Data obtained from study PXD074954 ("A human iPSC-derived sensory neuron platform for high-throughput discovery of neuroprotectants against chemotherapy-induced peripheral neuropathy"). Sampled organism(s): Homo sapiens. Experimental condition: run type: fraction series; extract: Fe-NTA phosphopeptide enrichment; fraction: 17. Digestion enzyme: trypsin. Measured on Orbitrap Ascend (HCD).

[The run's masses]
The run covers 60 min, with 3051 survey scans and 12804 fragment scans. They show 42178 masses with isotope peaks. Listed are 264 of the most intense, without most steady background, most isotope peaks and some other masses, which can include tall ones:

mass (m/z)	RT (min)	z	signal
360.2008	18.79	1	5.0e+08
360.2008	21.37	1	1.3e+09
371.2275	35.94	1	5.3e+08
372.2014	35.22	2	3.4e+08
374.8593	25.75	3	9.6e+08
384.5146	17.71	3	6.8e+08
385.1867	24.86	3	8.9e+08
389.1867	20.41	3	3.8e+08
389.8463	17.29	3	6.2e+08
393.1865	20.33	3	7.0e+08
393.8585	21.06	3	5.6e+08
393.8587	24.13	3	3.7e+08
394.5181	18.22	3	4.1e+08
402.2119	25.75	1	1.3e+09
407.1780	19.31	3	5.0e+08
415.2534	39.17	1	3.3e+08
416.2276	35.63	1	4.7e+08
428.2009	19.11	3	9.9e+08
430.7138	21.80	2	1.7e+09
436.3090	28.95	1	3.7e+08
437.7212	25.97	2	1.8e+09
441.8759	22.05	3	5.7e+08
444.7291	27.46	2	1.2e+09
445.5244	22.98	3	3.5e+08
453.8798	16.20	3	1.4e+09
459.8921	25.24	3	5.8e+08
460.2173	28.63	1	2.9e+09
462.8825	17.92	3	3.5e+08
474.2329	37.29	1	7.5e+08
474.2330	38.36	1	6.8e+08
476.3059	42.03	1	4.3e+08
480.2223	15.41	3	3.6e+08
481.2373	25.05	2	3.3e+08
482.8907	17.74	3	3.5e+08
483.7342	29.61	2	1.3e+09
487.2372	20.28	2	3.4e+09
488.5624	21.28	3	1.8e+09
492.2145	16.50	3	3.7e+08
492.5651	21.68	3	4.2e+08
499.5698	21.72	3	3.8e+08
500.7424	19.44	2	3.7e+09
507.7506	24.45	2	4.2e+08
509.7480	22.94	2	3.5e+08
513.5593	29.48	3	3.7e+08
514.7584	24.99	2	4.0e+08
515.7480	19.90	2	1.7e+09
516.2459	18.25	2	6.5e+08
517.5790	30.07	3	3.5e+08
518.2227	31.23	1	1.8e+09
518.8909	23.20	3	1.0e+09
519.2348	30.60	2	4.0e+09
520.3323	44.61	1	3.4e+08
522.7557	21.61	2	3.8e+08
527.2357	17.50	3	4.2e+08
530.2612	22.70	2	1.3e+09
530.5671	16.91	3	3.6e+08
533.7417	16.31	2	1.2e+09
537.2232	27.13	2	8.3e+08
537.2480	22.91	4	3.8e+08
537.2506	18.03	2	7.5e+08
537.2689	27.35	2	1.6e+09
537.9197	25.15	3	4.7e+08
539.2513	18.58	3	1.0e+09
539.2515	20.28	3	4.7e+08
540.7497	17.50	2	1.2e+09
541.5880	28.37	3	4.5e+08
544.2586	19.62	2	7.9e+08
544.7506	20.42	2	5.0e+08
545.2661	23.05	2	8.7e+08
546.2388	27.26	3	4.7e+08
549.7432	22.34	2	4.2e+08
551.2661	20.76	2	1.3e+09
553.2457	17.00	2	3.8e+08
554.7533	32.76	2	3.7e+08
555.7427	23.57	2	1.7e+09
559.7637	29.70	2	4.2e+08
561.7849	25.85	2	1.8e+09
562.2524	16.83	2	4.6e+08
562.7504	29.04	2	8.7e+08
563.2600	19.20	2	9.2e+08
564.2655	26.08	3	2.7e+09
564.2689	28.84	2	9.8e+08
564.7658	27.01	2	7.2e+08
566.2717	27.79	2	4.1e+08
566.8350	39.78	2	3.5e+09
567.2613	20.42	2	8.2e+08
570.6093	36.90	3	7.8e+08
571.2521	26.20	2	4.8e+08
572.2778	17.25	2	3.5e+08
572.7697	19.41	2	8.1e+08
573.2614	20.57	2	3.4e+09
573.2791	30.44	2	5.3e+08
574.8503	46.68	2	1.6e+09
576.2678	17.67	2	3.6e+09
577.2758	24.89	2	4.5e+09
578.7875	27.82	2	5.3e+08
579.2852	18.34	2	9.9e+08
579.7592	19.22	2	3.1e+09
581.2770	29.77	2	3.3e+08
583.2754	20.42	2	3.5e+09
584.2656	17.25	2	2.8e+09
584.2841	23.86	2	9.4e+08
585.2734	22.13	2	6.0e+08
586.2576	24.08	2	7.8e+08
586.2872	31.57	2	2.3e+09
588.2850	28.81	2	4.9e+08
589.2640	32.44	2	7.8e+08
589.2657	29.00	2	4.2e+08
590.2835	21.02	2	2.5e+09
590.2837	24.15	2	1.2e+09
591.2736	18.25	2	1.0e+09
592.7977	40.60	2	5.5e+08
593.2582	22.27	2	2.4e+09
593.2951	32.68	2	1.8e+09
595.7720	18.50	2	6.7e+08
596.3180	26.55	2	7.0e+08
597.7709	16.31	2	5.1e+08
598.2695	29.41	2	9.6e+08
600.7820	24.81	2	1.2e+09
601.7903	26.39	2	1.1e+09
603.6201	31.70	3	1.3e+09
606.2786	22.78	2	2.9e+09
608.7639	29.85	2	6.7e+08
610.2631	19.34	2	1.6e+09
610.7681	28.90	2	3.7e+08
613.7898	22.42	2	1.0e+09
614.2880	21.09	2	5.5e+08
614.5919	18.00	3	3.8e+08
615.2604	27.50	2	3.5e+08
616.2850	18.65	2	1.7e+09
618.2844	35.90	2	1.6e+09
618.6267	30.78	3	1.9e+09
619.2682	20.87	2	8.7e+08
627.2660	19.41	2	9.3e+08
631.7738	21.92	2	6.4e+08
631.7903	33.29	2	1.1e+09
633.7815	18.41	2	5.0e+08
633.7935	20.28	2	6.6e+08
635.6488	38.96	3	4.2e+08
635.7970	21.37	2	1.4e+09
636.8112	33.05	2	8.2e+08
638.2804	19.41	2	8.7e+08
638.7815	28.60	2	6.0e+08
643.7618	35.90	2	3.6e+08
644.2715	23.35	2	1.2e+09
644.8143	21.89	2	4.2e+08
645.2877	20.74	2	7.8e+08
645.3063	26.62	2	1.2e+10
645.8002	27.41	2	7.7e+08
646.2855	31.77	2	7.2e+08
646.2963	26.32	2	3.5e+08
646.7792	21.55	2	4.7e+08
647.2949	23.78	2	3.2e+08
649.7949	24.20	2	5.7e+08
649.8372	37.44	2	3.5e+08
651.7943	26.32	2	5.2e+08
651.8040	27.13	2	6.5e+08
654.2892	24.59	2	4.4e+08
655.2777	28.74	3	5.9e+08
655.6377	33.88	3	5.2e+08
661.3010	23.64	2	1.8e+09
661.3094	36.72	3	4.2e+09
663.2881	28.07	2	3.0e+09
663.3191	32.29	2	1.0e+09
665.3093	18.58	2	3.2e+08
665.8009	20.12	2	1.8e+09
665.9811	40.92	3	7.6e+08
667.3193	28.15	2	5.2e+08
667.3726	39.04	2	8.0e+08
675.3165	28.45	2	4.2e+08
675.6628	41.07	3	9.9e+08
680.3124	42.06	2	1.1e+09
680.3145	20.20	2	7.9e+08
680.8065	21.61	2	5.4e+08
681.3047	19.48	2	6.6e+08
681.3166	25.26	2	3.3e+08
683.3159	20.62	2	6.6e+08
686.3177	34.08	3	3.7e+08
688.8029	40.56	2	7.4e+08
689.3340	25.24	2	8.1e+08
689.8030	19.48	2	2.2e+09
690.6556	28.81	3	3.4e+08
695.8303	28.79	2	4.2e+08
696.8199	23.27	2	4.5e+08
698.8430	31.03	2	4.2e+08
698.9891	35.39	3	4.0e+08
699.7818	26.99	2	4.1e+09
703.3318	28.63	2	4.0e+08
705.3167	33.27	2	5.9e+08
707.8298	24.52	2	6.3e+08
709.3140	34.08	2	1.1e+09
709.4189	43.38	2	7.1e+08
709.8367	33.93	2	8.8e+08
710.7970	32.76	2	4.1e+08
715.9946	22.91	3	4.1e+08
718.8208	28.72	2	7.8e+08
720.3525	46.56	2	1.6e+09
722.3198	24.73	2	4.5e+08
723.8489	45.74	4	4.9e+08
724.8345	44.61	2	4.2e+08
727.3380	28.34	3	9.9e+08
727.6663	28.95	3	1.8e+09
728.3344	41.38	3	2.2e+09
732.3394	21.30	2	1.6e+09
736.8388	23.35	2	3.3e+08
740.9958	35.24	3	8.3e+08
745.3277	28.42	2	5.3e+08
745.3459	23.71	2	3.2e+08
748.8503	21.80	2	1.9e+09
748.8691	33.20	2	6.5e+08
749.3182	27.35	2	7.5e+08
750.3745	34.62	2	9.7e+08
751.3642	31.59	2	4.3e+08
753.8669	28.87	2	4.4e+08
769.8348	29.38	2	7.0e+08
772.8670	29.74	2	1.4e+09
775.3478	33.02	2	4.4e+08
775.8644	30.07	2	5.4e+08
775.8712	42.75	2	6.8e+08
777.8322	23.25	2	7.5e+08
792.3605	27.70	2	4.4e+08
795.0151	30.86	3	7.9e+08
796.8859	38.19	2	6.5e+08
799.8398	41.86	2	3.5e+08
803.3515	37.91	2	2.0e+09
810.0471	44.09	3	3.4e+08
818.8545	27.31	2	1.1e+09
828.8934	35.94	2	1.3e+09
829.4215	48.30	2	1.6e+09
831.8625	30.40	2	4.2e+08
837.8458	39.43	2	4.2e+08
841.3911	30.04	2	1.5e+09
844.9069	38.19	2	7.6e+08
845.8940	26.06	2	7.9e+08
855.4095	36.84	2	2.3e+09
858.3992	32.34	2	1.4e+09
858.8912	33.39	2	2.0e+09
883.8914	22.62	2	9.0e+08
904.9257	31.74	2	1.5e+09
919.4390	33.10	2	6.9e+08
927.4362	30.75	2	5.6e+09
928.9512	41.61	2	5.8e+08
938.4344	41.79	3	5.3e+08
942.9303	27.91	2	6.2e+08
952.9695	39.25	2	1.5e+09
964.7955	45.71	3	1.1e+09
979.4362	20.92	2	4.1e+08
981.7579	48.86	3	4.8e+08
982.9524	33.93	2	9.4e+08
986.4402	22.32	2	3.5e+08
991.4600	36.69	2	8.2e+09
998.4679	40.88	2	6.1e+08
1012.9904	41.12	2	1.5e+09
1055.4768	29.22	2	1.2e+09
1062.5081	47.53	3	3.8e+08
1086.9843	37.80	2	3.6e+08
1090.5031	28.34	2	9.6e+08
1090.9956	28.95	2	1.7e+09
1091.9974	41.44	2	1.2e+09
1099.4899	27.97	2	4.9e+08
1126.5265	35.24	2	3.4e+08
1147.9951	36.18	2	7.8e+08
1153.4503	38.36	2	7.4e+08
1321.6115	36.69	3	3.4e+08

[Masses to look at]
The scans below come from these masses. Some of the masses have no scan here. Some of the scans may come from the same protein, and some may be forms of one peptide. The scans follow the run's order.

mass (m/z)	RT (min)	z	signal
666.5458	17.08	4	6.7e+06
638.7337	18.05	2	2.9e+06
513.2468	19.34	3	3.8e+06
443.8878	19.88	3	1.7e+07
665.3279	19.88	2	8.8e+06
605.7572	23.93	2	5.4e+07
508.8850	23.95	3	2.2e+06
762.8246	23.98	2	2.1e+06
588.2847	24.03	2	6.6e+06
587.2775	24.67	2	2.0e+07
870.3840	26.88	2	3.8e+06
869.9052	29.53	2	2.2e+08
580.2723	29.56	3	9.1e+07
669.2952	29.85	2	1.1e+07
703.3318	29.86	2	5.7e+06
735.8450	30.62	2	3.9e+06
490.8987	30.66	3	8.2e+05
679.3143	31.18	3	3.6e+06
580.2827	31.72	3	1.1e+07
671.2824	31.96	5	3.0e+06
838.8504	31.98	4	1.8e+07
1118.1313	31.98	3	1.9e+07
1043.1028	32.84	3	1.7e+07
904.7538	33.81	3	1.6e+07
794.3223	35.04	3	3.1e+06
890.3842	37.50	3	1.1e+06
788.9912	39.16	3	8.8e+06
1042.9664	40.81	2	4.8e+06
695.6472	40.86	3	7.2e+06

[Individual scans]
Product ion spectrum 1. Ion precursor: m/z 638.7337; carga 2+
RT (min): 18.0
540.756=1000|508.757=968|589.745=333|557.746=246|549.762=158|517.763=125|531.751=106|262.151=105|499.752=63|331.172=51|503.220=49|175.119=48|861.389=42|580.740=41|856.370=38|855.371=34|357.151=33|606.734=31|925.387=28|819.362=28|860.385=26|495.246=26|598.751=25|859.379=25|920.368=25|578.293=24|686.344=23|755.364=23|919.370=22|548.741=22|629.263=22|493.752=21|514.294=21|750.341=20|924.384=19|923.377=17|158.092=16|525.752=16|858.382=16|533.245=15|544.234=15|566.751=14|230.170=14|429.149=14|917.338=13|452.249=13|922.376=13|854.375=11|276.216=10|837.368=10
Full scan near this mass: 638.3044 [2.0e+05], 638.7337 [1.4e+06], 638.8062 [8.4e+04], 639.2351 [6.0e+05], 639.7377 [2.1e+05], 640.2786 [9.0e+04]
Fragment annotation: prec-H3PO4²⁺ = 589.745, y2 = 262.151, y3-H3PO4 = 331.172, y5-H3PO4 = 503.220, y1 = 175.119, prec-CH4SO²⁺ = 606.734, b3-H3PO4 = 578.293, b5-H3PO4 = 750.341, y1-NH3 = 158.092, y3 = 429.149, b6-H3PO4 = 917.338, b1 = 452.249
Assignment: [TMTpro]-M[Oxidation]GS[Phospho]GDS[Phospho]SR
Match confidence: very likely

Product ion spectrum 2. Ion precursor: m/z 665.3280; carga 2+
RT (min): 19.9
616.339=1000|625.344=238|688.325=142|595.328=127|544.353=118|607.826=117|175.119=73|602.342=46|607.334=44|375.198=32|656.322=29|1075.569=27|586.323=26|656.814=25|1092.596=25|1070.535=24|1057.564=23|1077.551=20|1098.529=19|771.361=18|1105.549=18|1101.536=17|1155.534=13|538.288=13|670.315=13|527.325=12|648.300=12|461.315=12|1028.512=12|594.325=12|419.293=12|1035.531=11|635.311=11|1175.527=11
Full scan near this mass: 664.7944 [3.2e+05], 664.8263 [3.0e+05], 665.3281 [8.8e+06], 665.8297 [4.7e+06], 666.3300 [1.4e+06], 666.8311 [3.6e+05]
Fragment annotation: prec-H3PO4²⁺ = 616.339, y6 = 688.325, b2-H3PO4 = 544.353, y1 = 175.119, y3 = 375.198, prec-H2O²⁺ = 656.322, prec-NH3²⁺ = 656.814, b7-H3PO4 = 1057.564, y7-H3PO4 = 771.361, b7 = 1155.534, y6-H2O = 670.315, b1 = 461.315
Assignment: [TMTpro]-RT[Phospho]PSEAER
Match confidence: near certain

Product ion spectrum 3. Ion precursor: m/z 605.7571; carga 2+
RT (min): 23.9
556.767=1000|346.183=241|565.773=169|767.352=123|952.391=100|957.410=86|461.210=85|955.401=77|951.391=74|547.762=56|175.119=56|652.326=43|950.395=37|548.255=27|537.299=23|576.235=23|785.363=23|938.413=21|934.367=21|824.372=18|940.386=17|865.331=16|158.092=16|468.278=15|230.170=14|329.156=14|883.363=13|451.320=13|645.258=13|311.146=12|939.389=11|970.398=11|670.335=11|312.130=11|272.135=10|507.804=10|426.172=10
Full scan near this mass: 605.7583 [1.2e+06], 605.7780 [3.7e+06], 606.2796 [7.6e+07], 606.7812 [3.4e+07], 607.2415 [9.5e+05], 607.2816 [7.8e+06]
Fragment annotation: prec-H3PO4²⁺ = 556.767, y3 = 346.183, b4-H3PO4 = 767.352, y4 = 461.210, y1 = 175.119, b3-H3PO4 = 652.326, b2-H3PO4 = 537.299, y5 = 576.235, b6-H3PO4 = 938.413, b5-H3PO4 = 824.372, b4 = 865.331, y1-NH3 = 158.092, b1 = 468.278, y3-NH3 = 329.156, y6-H3PO4 = 645.258, y2-NH3 = 272.135
Assignment: [TMTpro]-YS[Phospho]DDGNR
Match confidence: near certain

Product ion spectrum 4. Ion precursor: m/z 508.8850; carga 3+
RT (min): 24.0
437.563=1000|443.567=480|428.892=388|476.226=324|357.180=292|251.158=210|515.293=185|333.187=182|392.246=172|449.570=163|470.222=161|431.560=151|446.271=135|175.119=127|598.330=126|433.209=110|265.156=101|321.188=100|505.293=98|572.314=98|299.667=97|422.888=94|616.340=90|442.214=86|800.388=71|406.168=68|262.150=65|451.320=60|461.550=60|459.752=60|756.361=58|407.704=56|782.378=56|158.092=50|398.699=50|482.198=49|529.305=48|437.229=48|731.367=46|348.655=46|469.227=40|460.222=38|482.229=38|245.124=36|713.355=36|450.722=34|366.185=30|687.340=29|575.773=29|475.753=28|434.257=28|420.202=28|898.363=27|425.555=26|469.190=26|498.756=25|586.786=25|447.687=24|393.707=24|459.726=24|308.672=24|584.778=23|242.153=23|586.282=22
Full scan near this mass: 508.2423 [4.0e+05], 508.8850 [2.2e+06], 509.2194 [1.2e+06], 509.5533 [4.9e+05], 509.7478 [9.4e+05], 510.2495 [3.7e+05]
Fragment annotation: prec-H3PO4³⁺ = 476.226, b4-H3PO4²⁺ = 357.180, y5-H3PO4 = 515.293, y3 = 333.187, b1 = 392.246, y4 = 446.271, y1 = 175.119, b3-H3PO4 = 598.330, b2²⁺ = 265.156, b3-H3PO4²⁺ = 299.667, y6-H3PO4 = 616.340, b4²⁺ = 406.168, y2 = 262.150, b5-H3PO4²⁺ = 407.704, y1-NH3 = 158.092, b2 = 529.305, y7-H3PO4 = 731.367, b3²⁺ = 348.655, y2-NH3 = 245.124, b4-H3PO4 = 713.355, y7-H3PO4²⁺ = 366.185, y8-H3PO4 = 898.363, b5-H2O²⁺ = 447.687, y6-H3PO4²⁺ = 308.672
Assignment: [TMTpro]-SHS[Phospho]DTS[Phospho]IASR
Match confidence: near certain

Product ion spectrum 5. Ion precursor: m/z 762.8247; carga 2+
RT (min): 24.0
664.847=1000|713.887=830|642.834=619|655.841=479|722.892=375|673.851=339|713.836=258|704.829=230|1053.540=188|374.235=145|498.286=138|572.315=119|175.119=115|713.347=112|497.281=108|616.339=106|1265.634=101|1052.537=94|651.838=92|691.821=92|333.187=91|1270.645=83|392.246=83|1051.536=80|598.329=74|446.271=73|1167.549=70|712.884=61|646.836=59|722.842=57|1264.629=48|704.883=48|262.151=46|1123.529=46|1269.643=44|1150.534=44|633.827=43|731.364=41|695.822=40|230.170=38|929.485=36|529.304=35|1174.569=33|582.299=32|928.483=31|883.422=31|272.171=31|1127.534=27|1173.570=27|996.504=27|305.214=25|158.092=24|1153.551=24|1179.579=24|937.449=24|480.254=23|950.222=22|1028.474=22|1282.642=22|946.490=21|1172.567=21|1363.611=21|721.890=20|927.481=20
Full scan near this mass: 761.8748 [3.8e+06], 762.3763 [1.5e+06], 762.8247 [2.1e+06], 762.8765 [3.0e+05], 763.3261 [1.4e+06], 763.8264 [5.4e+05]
The same neutral mass as scan 4, in a different charge state and at about the same time. Shared peaks include that scan's b1, b2, y1, y2, y3 and y4.
Fragment annotation: prec-H3PO4²⁺ = 713.836, y1 = 175.119, b4-H3PO4 = 713.347, y6-H3PO4 = 616.339, y3 = 333.187, b1 = 392.246, b3-H3PO4 = 598.329, y4 = 446.271, y2 = 262.151, y7-H3PO4 = 731.364, b2 = 529.304, cleaved tag = 305.214, y1-NH3 = 158.092
Assignment: [TMTpro]-SHS[Phospho]DTS[Phospho]IASR
Match confidence: toss-up
Competing matches: [TMTpro]-SHS[Phospho]DT[Phospho]SIASR (long shot)
These differ only in where the modification sits.

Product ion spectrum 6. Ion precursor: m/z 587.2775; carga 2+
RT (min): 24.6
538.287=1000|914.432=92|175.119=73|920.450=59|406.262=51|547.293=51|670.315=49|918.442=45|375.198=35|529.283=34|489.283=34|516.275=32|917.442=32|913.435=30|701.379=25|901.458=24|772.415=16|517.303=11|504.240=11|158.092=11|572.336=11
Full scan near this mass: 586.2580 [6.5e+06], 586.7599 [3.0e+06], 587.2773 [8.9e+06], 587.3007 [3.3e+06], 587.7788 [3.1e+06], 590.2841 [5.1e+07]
Fragment annotation: prec-H3PO4²⁺ = 538.287, y1 = 175.119, b1 = 406.262, b3 = 670.315, y3 = 375.198, b4-H3PO4 = 701.379, b6-H3PO4 = 901.458, b5-H3PO4 = 772.415, y4 = 504.240, y1-NH3 = 158.092, b3-H3PO4 = 572.336
Assignment: [TMTpro]-TPS[Phospho]EAER
Match confidence: very likely

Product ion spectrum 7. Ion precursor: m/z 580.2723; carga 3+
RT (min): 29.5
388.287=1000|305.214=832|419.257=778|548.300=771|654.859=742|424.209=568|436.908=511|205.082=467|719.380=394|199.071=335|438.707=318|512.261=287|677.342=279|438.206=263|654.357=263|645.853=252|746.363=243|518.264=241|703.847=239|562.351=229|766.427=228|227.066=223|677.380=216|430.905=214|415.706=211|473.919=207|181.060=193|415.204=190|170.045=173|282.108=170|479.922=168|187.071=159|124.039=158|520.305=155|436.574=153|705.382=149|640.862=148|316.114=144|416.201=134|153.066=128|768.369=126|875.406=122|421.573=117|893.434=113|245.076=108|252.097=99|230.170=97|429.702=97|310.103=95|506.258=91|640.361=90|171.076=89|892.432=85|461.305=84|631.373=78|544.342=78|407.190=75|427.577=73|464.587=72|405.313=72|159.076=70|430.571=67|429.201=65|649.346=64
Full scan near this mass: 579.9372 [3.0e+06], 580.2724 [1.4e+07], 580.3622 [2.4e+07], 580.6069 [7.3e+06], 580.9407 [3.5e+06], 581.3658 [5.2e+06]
Fragment annotation: cleaved tag = 305.214, b1 = 419.257, b2 = 548.300, y2 = 205.082, b3 = 677.342, b6-H3PO4²⁺ = 654.357, b4-H3PO4 = 746.363, y4 = 766.427, K[TMTpro]ED internal = 677.380, y2-H2O = 187.071, a2 = 520.305, y3-H2O = 316.114, b5-H3PO4 = 875.406, a3 = 649.346
Assignment: [TMTpro]-NEES[Phospho]EK[TMTpro]EDA
Match confidence: near certain

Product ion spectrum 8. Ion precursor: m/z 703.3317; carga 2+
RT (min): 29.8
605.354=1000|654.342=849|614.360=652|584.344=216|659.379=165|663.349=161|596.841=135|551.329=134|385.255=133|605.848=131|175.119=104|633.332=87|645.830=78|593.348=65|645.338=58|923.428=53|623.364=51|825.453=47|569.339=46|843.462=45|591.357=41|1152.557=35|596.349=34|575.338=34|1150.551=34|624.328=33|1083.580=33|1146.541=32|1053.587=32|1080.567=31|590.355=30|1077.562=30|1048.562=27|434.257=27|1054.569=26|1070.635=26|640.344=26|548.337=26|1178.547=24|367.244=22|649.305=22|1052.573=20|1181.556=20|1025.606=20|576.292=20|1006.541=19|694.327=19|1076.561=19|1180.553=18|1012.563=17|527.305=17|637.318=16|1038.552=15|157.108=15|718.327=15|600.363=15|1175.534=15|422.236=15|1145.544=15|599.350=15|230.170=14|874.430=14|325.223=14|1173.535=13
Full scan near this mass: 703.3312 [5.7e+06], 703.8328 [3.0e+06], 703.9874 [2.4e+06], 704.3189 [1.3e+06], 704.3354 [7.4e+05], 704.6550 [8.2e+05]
Fragment annotation: prec-H3PO4²⁺ = 654.342, b3-H3PO4 = 659.379, y5-H3PO4 = 551.329, y3 = 385.255, y1 = 175.119, b5-H3PO4 = 923.428, b2 = 590.355, b1 = 434.257, y3-H2O = 367.244, y5 = 649.305, prec-H2O²⁺ = 694.327, y1-H2O = 157.108, y6-H3PO4 = 718.327, y7-H3PO4 = 874.430
Assignment: [TMTpro]-ERS[Phospho]PS[Phospho]PLR
Match confidence: near certain

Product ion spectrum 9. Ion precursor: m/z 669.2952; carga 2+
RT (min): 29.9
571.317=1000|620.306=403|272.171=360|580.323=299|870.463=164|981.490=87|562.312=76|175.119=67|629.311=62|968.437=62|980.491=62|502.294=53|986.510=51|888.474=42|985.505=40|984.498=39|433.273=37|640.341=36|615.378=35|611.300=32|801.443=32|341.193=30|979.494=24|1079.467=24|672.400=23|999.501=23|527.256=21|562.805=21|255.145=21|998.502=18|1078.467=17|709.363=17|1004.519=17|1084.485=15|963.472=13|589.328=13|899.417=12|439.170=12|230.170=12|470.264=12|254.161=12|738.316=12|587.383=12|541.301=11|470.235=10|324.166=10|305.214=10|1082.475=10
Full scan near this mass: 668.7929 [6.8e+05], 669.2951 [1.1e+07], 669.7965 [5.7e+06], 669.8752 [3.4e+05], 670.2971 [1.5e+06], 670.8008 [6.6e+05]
Fragment annotation: prec-H3PO4²⁺ = 620.306, y2 = 272.171, y1 = 175.119, b6-H3PO4 = 968.437, b2-H3PO4 = 502.294, b1 = 433.273, y6-H3PO4 = 640.341, b3-H3PO4 = 615.378, b5-H3PO4 = 801.443, y3-H3PO4 = 341.193, b4-H3PO4 = 672.400, y5-H3PO4 = 527.256, y2-NH3 = 255.145, b5 = 899.417, y3 = 439.170, y2-H2O = 254.161, y6 = 738.316, y4-H3PO4 = 470.235, cleaved tag = 305.214
Assignment: [TMTpro]-QS[Phospho]LGES[Phospho]PR
Match confidence: near certain

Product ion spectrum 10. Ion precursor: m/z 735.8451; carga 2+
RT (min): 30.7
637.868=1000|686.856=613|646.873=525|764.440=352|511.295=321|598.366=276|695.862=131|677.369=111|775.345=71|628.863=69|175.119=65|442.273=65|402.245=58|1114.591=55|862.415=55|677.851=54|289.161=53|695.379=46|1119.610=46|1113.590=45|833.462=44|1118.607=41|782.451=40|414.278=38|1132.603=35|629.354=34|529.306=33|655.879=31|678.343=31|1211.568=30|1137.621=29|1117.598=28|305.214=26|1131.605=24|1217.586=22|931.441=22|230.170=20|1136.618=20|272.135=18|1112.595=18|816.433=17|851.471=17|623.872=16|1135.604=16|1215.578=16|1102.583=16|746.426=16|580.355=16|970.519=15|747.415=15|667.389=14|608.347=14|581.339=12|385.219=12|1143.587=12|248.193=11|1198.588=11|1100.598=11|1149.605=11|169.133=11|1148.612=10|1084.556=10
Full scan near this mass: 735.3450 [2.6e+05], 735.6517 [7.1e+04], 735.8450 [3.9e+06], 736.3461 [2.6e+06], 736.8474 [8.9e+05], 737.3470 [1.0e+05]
Fragment annotation: prec-H3PO4²⁺ = 686.856, y7-H3PO4 = 764.440, b2-H3PO4 = 511.295, y5 = 598.366, b4-H3PO4 = 775.345, y1 = 175.119, b1 = 442.273, y3 = 402.245, y7 = 862.415, y2 = 289.161, a1 = 414.278, cleaved tag = 305.214, y8-H3PO4 = 931.441, y2-NH3 = 272.135, y6-H3PO4 = 667.389, b3-H3PO4 = 608.347, y5-NH3 = 581.339, y3-NH3 = 385.219, b8-H3PO4 = 1198.588, b7-H3PO4 = 1084.556
Assignment: [TMTpro]-HS[Phospho]PS[Phospho]PVLNR
Match confidence: near certain

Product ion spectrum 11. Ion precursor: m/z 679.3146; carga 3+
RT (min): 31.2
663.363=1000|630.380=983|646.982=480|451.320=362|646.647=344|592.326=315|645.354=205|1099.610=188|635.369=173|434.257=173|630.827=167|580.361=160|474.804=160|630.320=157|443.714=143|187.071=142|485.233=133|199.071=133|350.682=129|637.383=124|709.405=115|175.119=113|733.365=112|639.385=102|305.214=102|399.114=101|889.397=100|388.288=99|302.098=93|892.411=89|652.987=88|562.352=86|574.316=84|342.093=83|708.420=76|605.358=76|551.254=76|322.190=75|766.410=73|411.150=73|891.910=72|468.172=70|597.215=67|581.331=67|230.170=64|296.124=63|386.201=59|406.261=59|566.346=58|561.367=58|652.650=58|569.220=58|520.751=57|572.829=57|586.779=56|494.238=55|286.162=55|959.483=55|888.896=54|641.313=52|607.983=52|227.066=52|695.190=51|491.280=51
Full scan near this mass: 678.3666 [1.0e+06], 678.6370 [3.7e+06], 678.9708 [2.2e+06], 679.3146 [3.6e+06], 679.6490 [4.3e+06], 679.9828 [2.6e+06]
Fragment annotation: y1 = 451.320, y3-H3PO4 = 635.369, b1 = 434.257, b5²⁺ = 443.714, b6-H2O²⁺ = 485.233, b3²⁺ = 350.682, cleaved tag = 305.214, y4-H3PO4 = 766.410, b4²⁺ = 386.201, a1 = 406.261, y2 = 566.346, b7-H2O²⁺ = 520.751, b8²⁺ = 586.779, b6²⁺ = 494.238, b2²⁺ = 286.162
Assignment: [TMTpro]-EHEADTANMS[Phospho]DK[TMTpro]
Match confidence: very likely

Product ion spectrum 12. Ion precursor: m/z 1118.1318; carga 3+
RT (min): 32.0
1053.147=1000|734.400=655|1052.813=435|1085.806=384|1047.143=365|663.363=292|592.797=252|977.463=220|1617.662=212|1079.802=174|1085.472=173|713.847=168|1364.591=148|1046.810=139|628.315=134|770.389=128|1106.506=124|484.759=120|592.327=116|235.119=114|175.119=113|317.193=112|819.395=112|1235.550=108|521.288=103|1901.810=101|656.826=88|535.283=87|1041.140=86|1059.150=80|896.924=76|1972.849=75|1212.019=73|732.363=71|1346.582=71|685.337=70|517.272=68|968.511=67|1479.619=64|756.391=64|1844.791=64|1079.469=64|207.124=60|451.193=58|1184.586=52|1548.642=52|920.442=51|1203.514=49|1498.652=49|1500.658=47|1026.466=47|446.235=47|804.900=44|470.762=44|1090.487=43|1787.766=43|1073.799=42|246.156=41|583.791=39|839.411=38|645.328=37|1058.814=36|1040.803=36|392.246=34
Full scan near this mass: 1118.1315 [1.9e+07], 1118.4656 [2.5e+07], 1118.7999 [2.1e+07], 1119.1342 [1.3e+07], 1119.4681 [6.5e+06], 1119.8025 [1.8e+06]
Fragment annotation: b5 = 734.400, prec-H3PO4³⁺ 13C = 1085.806, b4 = 663.363, b9²⁺ = 592.797, y10 = 977.463, prec-H3PO4³⁺ = 1085.472, b13²⁺ = 713.847, y13 = 1364.591, b10²⁺ = 628.315, b14²⁺ = 770.389, y11 = 1106.506, b7²⁺ = 484.759, b3 = 592.327, PH internal = 235.119, y1 = 175.119, y3 = 317.193, y8 = 819.395, y12 = 1235.550, b2 = 521.288, b11²⁺ = 656.826, b8²⁺ = 535.283, y7 = 732.363, y13-H2O = 1346.582, b12²⁺ = 685.337, y5 = 517.272, b7 = 968.511, y14 = 1479.619, PH-CO internal = 207.124, PHTD internal = 451.193, b9 = 1184.586, y15-H3PO4 = 1548.642, y9 = 920.442, y4 = 446.235, b15-H3PO4²⁺ = 804.900, y2 = 246.156, b9-H2O²⁺ = 583.791, y6 = 645.328, b1 = 392.246
Assignment: [TMTpro]-SEAAAPHTDAGGGLS[Phospho]S[Phospho]DEEEGTSSQAEAAR
Match confidence: near certain

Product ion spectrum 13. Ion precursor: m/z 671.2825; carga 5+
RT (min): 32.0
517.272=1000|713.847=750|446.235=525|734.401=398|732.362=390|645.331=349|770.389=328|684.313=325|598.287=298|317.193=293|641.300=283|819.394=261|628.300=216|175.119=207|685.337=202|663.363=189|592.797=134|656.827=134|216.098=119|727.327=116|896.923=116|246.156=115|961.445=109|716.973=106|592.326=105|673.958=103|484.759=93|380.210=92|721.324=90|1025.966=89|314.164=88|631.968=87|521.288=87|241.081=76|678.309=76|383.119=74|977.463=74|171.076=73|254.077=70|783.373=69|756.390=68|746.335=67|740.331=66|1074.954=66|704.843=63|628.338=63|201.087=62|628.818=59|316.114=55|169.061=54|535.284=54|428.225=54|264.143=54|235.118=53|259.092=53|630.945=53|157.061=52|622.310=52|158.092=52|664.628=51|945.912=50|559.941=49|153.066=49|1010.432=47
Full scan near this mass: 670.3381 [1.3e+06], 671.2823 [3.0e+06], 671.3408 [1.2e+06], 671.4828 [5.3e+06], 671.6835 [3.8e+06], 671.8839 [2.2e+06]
The same neutral mass as scan 12, at another charge and at about the same time. Recurring here: that scan's y2, y3, y4, y5, y6, y7, y8 and y10.
Fragment annotation: y5 = 517.272, b13²⁺ = 713.847, y4 = 446.235, b5 = 734.401, y7 = 732.362, y6 = 645.331, b14²⁺ = 770.389, y3 = 317.193, y8 = 819.394, y6-NH3 = 628.300, y1 = 175.119, b12²⁺ = 685.337, b4 = 663.363, b9²⁺ = 592.797, b11²⁺ = 656.827, SQ internal = 216.098, y2 = 246.156, b3 = 592.326, b7²⁺ = 484.759, y6-H2O²⁺ = 314.164, b2 = 521.288, EE-H2O internal = 241.081, y10 = 977.463, b19-H3PO4²⁺ = 1074.954, b13-H2O²⁺ = 704.843, EA internal = 201.087, EEG internal = 316.114, b8²⁺ = 535.284, y4-H2O = 428.225, PH internal = 235.118, EE internal = 259.092, y1-NH3 = 158.092, b17-H3PO4²⁺ = 945.912, b18-H3PO4²⁺ = 1010.432
Assignment: [TMTpro]-SEAAAPHTDAGGGLS[Phospho]S[Phospho]DEEEGTSSQAEAAR
Match confidence: near certain

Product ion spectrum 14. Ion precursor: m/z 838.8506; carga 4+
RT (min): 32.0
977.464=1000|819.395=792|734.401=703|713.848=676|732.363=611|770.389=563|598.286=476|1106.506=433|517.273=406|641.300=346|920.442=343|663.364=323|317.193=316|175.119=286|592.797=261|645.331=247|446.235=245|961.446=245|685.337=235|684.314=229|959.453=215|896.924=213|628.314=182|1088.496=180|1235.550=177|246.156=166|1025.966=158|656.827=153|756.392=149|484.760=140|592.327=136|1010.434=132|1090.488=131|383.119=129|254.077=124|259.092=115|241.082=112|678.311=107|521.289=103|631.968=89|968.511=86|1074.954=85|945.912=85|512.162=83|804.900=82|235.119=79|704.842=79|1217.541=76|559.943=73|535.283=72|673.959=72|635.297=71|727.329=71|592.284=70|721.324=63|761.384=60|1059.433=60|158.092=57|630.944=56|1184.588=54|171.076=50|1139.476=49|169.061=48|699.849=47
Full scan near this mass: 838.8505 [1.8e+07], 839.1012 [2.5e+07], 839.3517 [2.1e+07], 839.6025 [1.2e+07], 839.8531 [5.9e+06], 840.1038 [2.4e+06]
The same neutral mass as scan 12, in a different charge state and at about the same time. The peaks in common include that scan's y5, y6, y7, y8, y9, y10, y11 and y12.
Fragment annotation: y10 = 977.464, y8 = 819.395, b5 = 734.401, b13²⁺ = 713.848, y7 = 732.363, b14²⁺ = 770.389, y11 = 1106.506, y5 = 517.273, y9 = 920.442, b4 = 663.364, y3 = 317.193, y1 = 175.119, b9²⁺ = 592.797, y6 = 645.331, y4 = 446.235, b12²⁺ = 685.337, y10-H2O = 959.453, b10²⁺ = 628.314, y11-H2O = 1088.496, y12 = 1235.550, y2 = 246.156, b11²⁺ = 656.827, b7²⁺ = 484.760, b3 = 592.327, b18-H3PO4²⁺ = 1010.434, EE internal = 259.092, EE-H2O internal = 241.082, b2 = 521.289, b7 = 968.511, b19-H3PO4²⁺ = 1074.954, b17-H3PO4²⁺ = 945.912, b15-H3PO4²⁺ = 804.900, PH internal = 235.119, b13-H2O²⁺ = 704.842, y12-H2O = 1217.541, b8²⁺ = 535.283, b14-H2O²⁺ = 761.384, y1-NH3 = 158.092, b9 = 1184.588, b20-H3PO4²⁺ = 1139.476
Assignment: [TMTpro]-SEAAAPHTDAGGGLS[Phospho]S[Phospho]DEEEGTSSQAEAAR
Match confidence: near certain

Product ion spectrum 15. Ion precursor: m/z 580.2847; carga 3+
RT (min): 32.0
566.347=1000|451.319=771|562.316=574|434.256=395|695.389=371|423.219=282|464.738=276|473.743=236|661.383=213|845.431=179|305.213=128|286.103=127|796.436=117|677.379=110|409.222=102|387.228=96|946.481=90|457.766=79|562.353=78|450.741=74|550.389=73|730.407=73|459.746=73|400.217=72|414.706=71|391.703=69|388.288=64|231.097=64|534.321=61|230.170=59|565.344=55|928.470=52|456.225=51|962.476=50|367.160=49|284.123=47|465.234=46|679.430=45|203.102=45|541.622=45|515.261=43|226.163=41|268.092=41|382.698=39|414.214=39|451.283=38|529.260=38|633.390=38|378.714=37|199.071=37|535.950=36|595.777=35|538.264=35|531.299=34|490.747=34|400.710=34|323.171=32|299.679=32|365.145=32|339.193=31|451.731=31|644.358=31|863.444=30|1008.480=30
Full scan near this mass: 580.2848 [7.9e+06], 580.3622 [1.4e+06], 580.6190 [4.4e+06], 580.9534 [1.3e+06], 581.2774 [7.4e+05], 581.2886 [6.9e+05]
Fragment annotation: y2 = 566.347, y1 = 451.319, b2 = 562.316, b1 = 434.256, y3 = 695.389, b3 = 661.383, b5-H3PO4 = 845.431, cleaved tag = 305.213, y4 = 796.436, y3-H2O = 677.379, b6-H3PO4 = 946.481, b4-H3PO4 = 730.407, TE internal = 231.097, a2 = 534.321, TE-CO internal = 203.102, y1²⁺ = 226.163, a3 = 633.390, y6-H3PO4²⁺ = 490.747, y3-H2O²⁺ = 339.193, b3-NH3 = 644.358
Assignment: [TMTpro]-EQVS[Phospho]DTEDK[TMTpro]
Match confidence: near certain

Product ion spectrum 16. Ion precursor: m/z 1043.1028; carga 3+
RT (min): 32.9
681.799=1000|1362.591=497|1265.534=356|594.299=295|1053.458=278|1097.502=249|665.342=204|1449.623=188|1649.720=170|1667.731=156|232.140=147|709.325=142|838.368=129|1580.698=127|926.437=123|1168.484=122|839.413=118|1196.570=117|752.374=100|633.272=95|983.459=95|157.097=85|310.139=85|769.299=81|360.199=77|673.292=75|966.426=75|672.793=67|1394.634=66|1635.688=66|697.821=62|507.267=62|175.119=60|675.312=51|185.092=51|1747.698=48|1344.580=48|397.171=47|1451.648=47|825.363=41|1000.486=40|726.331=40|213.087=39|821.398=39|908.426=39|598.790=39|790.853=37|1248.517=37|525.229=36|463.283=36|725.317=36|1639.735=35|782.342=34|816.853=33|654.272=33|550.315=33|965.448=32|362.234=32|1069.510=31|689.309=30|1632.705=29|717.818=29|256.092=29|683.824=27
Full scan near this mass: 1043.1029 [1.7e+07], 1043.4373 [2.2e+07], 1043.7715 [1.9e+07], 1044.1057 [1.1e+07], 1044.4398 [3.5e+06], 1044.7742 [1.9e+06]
Fragment annotation: y12²⁺ = 681.799, y12 = 1362.591, y11 = 1265.534, y5 = 594.299, y9 = 1053.458, b9 = 1097.502, b4 = 665.342, y13 = 1449.623, b15-H3PO4 = 1667.731, y2 = 232.140, y6 = 709.325, y7 = 838.368, b14-H3PO4 = 1580.698, b7 = 926.437, y10 = 1168.484, b6 = 839.413, b10 = 1196.570, b5 = 752.374, y11²⁺ = 633.272, b8 = 983.459, SP-CO internal = 157.097, PPD internal = 310.139, y3 = 360.199, y12-NH3²⁺ = 673.292, y8 = 966.426, y12-H2O²⁺ = 672.793, b12-H3PO4 = 1394.634, y15 = 1635.688, y4 = 507.267, y1 = 175.119, SP internal = 185.092, b15-H2O = 1747.698, y12-H2O = 1344.580, SPPD internal = 397.171, b13-H3PO4 = 1451.648, PD internal = 213.087, b6-H2O = 821.398, b7-H2O = 908.426, y11-NH3 = 1248.517, PPDSQ internal = 525.229, b2 = 463.283, y13²⁺ = 725.317, PPDSQE internal = 654.272, b3 = 550.315, b8-H2O = 965.448, b1 = 362.234, a9 = 1069.510
Assignment: [TMTpro]-GTSDSSSGNVS[Phospho]EGESPPDSQEDSFQGR
Match confidence: near certain

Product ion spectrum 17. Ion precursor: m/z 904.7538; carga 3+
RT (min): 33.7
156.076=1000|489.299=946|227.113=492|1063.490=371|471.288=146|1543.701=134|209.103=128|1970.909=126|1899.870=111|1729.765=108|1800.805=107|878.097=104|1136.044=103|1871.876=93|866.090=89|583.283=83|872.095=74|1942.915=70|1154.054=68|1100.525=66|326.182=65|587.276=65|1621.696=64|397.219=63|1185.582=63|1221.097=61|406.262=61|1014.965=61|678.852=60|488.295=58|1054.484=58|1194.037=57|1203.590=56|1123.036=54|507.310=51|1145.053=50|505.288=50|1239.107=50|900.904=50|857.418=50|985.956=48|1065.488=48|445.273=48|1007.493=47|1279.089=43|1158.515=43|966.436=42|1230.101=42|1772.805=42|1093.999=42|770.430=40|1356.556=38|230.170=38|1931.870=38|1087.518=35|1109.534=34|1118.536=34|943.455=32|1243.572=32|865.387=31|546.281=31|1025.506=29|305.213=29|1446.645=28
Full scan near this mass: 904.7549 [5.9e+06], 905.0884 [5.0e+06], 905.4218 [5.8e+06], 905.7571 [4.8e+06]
Fragment annotation: y1 = 156.076, b2-H3PO4 = 489.299, y2 = 227.113, y21²⁺ = 1063.490, y2-H2O = 209.103, y6 = 583.283, prec-H3PO4³⁺ = 872.095, y3 = 326.182, b2 = 587.276, y16 = 1621.696, y4 = 397.219, b1 = 406.262, y20²⁺ = 1014.965, b10²⁺ = 678.852, y21-H2O²⁺ = 1054.484, b20²⁺ = 1194.037, b20-H3PO4²⁺ = 1145.053, PPPGR internal = 505.288, b17²⁺ = 1065.488, b22²⁺ = 1279.089, b19²⁺ = 1158.515, y19²⁺ = 966.436, b22-H3PO4²⁺ = 1230.101, b18²⁺ = 1093.999, y13 = 1356.556, y19 = 1931.870, b19-H3PO4²⁺ = 1109.534, b15²⁺ = 943.455, b21²⁺ = 1243.572, b7²⁺ = 546.281, cleaved tag = 305.213
Assignment: [TMTpro]-TT[Phospho]PPPGRPPAPSSEEEDGEAVAH
Match confidence: near certain

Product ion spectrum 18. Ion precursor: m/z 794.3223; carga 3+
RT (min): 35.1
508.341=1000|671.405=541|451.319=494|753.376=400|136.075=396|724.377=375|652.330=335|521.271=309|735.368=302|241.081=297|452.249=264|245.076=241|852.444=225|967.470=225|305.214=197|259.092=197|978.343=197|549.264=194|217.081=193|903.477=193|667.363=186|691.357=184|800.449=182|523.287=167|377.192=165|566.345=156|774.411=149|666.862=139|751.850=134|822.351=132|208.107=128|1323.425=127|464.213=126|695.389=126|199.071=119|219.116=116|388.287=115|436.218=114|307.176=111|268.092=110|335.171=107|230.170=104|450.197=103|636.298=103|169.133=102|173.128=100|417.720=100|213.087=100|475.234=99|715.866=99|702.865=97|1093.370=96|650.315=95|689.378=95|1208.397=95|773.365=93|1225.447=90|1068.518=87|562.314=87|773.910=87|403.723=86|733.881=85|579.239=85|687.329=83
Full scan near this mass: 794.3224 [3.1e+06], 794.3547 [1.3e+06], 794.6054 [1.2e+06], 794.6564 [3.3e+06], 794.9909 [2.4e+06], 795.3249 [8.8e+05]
Fragment annotation: y2 = 508.341, y3 = 671.405, y1 = 451.319, Imm-Y = 136.075, b2-H3PO4 = 521.271, b1 = 452.249, cleaved tag = 305.214, b5 = 978.343, y4 = 800.449, b8 = 1323.425, b3-H3PO4 = 636.298, b6 = 1093.370, b7 = 1208.397, b8-H3PO4 = 1225.447
Assignment: [TMTpro]-M[Oxidation]S[Phospho]DDEDDDEEEYGK[TMTpro]
Match confidence: near certain

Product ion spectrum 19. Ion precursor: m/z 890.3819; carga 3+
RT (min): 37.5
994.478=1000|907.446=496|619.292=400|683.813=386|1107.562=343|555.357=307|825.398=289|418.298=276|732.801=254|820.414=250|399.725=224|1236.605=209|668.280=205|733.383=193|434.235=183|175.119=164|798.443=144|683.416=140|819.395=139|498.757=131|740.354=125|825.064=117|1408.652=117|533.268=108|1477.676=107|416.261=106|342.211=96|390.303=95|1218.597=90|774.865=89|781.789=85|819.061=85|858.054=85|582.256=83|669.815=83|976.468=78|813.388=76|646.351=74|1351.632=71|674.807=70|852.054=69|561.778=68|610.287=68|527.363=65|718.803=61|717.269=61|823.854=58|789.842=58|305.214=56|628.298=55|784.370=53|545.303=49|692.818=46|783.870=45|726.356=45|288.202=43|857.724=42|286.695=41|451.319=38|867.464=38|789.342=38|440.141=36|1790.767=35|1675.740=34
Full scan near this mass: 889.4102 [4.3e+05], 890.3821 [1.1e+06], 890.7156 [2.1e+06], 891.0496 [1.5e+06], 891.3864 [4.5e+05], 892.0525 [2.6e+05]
Fragment annotation: y9 = 994.478, y8 = 907.446, y10 = 1107.562, b2 = 555.357, b1 = 418.298, b10-H3PO4²⁺ = 732.801, y7 = 820.414, b4²⁺ = 399.725, y11 = 1236.605, b9-H3PO4²⁺ = 668.280, y6 = 733.383, b5-H3PO4²⁺ = 434.235, y1 = 175.119, b4 = 798.443, b3 = 683.416, b6-H3PO4²⁺ = 498.757, y13 = 1408.652, y14-H3PO4 = 1477.676, y3 = 416.261, b3²⁺ = 342.211, a1 = 390.303, y11-H2O = 1218.597, b10²⁺ = 781.789, prec-H3PO4³⁺ 13C = 858.054, b7-H3PO4²⁺ = 582.256, y9-H2O = 976.468, y5 = 646.351, y12 = 1351.632, y11-NH3²⁺ = 610.287, a2 = 527.363, b9²⁺ = 717.269, b11-H3PO4²⁺ 13C = 789.842, cleaved tag = 305.214, y4 = 545.303, y2 = 288.202, prec-H3PO4³⁺ = 857.724, b5-H3PO4 = 867.464, b11-H3PO4²⁺ = 789.342
Assignment: [TMTpro]-IHQDS[Phospho]ES[Phospho]GDELSSSSTEQIR
Match confidence: near certain

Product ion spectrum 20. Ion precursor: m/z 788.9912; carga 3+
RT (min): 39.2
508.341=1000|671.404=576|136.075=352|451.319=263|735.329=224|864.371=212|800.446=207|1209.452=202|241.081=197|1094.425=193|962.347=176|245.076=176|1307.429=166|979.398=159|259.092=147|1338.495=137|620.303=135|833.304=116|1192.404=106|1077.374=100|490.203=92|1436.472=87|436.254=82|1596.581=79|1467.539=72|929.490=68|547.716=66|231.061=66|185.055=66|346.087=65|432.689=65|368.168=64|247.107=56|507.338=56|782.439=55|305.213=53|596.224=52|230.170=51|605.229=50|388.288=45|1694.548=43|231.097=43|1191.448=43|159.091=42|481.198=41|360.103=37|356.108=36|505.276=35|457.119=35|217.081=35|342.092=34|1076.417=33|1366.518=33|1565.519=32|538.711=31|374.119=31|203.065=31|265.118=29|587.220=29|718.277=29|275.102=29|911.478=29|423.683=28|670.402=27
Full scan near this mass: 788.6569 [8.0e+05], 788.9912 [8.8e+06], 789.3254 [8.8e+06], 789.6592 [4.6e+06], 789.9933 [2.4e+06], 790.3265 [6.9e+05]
Compared with scan 18, the neutral mass is about 15.99 Da lighter. The peaks in common include that scan's y1, y2, y3 and y4. Moved by the same mass: scan 18's b1 to 436.254, b5 to 962.347, b6 to 1077.374, b7 to 1192.404, b8 to 1307.429.
Fragment annotation: y2 = 508.341, y3 = 671.404, Imm-Y = 136.075, y1 = 451.319, b4-H3PO4 = 735.329, b5-H3PO4 = 864.371, y4 = 800.446, b8-H3PO4 = 1209.452, EE-H2O internal = 241.081, b7-H3PO4 = 1094.425, b5 = 962.347, DE internal = 245.076, b8 = 1307.429, b6-H3PO4 = 979.398, EE internal = 259.092, b9-H3PO4 = 1338.495, b3-H3PO4 = 620.303, b4 = 833.304, b7 = 1192.404, b6 = 1077.374, b9 = 1436.472, b1 = 436.254, b11-H3PO4 = 1596.581, b10-H3PO4 = 1467.539, y5 = 929.490, DD internal = 231.061, DDD internal = 346.087, y4-H2O = 782.439, cleaved tag = 305.213, b11 = 1694.548, EE-CO internal = 231.097, DDE internal = 360.103, DEE-H2O internal = 356.108, b2-H3PO4 = 505.276, DE-CO internal = 217.081, DDE-H2O internal = 342.092, b10 = 1565.519, DEE internal = 374.119, DD-CO internal = 203.065, b3 = 718.277, y5-H2O = 911.478
Assignment: [TMTpro]-MS[Phospho]DDEDDDEEEYGK[TMTpro]
Match confidence: near certain

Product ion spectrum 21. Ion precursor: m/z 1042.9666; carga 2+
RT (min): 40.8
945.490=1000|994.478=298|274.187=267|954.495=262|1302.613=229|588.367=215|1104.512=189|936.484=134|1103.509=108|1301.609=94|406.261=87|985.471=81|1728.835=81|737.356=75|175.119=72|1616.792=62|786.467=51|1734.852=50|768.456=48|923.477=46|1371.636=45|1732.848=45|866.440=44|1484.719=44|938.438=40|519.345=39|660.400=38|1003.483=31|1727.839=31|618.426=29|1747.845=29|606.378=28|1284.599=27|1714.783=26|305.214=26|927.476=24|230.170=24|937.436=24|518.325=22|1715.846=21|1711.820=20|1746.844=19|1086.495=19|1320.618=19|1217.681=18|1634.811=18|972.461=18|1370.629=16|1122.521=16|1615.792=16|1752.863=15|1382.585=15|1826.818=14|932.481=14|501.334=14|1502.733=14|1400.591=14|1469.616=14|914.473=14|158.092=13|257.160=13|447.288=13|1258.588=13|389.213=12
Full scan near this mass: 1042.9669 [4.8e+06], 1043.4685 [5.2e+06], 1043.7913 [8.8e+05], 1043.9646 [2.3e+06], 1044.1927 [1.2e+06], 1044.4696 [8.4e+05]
Fragment annotation: y2 = 274.187, b3-H3PO4 = 588.367, y10-H3PO4 = 1103.509, y12-H3PO4 = 1301.609, b1 = 406.261, y6 = 737.356, y1 = 175.119, b5-H3PO4 = 786.467, b5-H2O = 866.440, b2 = 519.345, cleaved tag = 305.214, y8 = 937.436, b2-H2O = 501.334, y1-NH3 = 158.092, y2-NH3 = 257.160, y3 = 389.213
Assignment: [TMTpro]-TLS[Phospho]PTPS[Phospho]AEGYQDVR
Match confidence: very likely
Competing matches: [TMTpro]-TLS[Phospho]PT[Phospho]PSAEGYQDVR (long shot)
These differ only in where the modification sits.

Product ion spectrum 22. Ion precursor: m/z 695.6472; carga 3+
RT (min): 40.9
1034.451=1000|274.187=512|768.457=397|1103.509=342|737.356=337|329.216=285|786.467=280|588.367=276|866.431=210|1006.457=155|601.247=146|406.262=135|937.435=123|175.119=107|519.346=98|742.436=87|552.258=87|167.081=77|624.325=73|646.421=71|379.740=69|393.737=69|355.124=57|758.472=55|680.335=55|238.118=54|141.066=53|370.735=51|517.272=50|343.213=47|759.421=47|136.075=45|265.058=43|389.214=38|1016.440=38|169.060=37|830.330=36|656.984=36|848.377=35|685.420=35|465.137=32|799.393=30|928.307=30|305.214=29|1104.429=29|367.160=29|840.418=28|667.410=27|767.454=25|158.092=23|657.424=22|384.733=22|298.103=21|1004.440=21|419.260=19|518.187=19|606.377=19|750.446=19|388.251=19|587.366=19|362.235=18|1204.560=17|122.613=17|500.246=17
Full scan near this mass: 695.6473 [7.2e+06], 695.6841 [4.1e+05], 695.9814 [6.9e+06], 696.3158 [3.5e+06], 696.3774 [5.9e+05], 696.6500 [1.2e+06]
The same neutral mass as scan 21, in a different charge state and at about the same time. Shared peaks include scan 21's b1, b2, y1, y2, y3, y6 and y8.
Fragment annotation: y2 = 274.187, y10-H3PO4 = 1103.509, y6 = 737.356, b5-H3PO4 = 786.467, b3-H3PO4 = 588.367, b5-H2O = 866.431, y9-H3PO4 = 1006.457, y10²⁺ = 601.247, b1 = 406.262, y8 = 937.435, y1 = 175.119, b2 = 519.346, y10-H3PO4²⁺ = 552.258, y5 = 680.335, y4 = 517.272, Imm-Y = 136.075, S[Phospho]P internal = 265.058, y3 = 389.214, b4-H3PO4 = 685.420, PS[Phospho]AE internal = 465.137, cleaved tag = 305.214, y9 = 1104.429, y1-NH3 = 158.092, y11-H3PO4 = 1204.560, y4-NH3 = 500.246
Assignment: [TMTpro]-TLS[Phospho]PTPS[Phospho]AEGYQDVR
Match confidence: near certain

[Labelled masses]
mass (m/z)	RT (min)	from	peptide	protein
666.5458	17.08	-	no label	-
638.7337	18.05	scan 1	[TMTpro]-M[Oxidation]GS[Phospho]GDS[Phospho]SR	PHF10
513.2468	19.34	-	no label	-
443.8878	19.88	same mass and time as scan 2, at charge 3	[TMTpro]-RT[Phospho]PSEAER	NUMBL
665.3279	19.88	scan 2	[TMTpro]-RT[Phospho]PSEAER	NUMBL
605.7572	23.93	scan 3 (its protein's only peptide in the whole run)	[TMTpro]-YS[Phospho]DDGNR	RELCH (rests on one peptide)
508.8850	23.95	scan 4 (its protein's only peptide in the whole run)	[TMTpro]-SHS[Phospho]DTS[Phospho]IASR	RUBCN (rests on one peptide)
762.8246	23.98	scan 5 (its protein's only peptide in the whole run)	[TMTpro]-SHS[Phospho]DTS[Phospho]IASR (site uncertain)	RUBCN (rests on one peptide)
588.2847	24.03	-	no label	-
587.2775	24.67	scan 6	[TMTpro]-TPS[Phospho]EAER	NUMBL
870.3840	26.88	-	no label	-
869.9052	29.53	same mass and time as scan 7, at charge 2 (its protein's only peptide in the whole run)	[TMTpro]-NEES[Phospho]EK[TMTpro]EDA	MRPL1 (rests on one peptide)
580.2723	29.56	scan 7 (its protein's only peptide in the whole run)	[TMTpro]-NEES[Phospho]EK[TMTpro]EDA	MRPL1 (rests on one peptide)
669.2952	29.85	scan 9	[TMTpro]-QS[Phospho]LGES[Phospho]PR	ABLIM1
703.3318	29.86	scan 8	[TMTpro]-ERS[Phospho]PS[Phospho]PLR	CARHSP1
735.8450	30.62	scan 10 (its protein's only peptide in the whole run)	[TMTpro]-HS[Phospho]PS[Phospho]PVLNR	SPATA6 (rests on one peptide)
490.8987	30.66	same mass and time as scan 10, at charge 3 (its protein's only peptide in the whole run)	[TMTpro]-HS[Phospho]PS[Phospho]PVLNR	SPATA6 (rests on one peptide)
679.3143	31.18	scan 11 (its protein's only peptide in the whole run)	[TMTpro]-EHEADTANMS[Phospho]DK[TMTpro]	NAA15 (rests on one peptide)
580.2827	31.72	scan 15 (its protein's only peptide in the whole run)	[TMTpro]-EQVS[Phospho]DTEDK[TMTpro]	KATNIP (rests on one peptide)
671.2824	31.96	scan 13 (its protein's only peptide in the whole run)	[TMTpro]-SEAAAPHTDAGGGLS[Phospho]S[Phospho]DEEEGTSSQAEAAR	XPC (rests on one peptide)
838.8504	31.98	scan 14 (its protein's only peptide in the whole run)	[TMTpro]-SEAAAPHTDAGGGLS[Phospho]S[Phospho]DEEEGTSSQAEAAR	XPC (rests on one peptide)
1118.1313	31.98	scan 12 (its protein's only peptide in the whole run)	[TMTpro]-SEAAAPHTDAGGGLS[Phospho]S[Phospho]DEEEGTSSQAEAAR	XPC (rests on one peptide)
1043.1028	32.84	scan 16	[TMTpro]-GTSDSSSGNVS[Phospho]EGESPPDSQEDSFQGR	PHF10
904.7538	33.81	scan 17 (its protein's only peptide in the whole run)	[TMTpro]-TT[Phospho]PPPGRPPAPSSEEEDGEAVAH	LRATD2 (rests on one peptide)
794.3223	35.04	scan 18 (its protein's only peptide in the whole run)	[TMTpro]-M[Oxidation]S[Phospho]DDEDDDEEEYGK[TMTpro]	SUPT6H (rests on one peptide)
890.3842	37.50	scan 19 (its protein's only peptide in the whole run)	[TMTpro]-IHQDS[Phospho]ES[Phospho]GDELSSSSTEQIR	ARHGAP12 (rests on one peptide)
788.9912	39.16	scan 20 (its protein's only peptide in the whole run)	[TMTpro]-MS[Phospho]DDEDDDEEEYGK[TMTpro]	SUPT6H (rests on one peptide)
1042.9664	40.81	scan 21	[TMTpro]-TLS[Phospho]PTPS[Phospho]AEGYQDVR (site uncertain)	ABLIM1
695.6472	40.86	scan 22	[TMTpro]-TLS[Phospho]PTPS[Phospho]AEGYQDVR	ABLIM1

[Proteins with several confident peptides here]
- Scans 1 and 16: 2 peptides of PHD finger protein 10 (PHF10, Q8WUB8). These scans cover residues 48-55 and 317-343 of its 498 residues.
- Scans 2 and 6: 2 peptides of Numb-like protein (NUMBL, Q9Y6R0). These scans cover residues 408-415 of its 609 residues.
- Scans 9, 21 and 22: 2 peptides of Actin-binding LIM protein 1 (ABLIM1, O14639). These scans cover residues 421-443 of its 778 residues.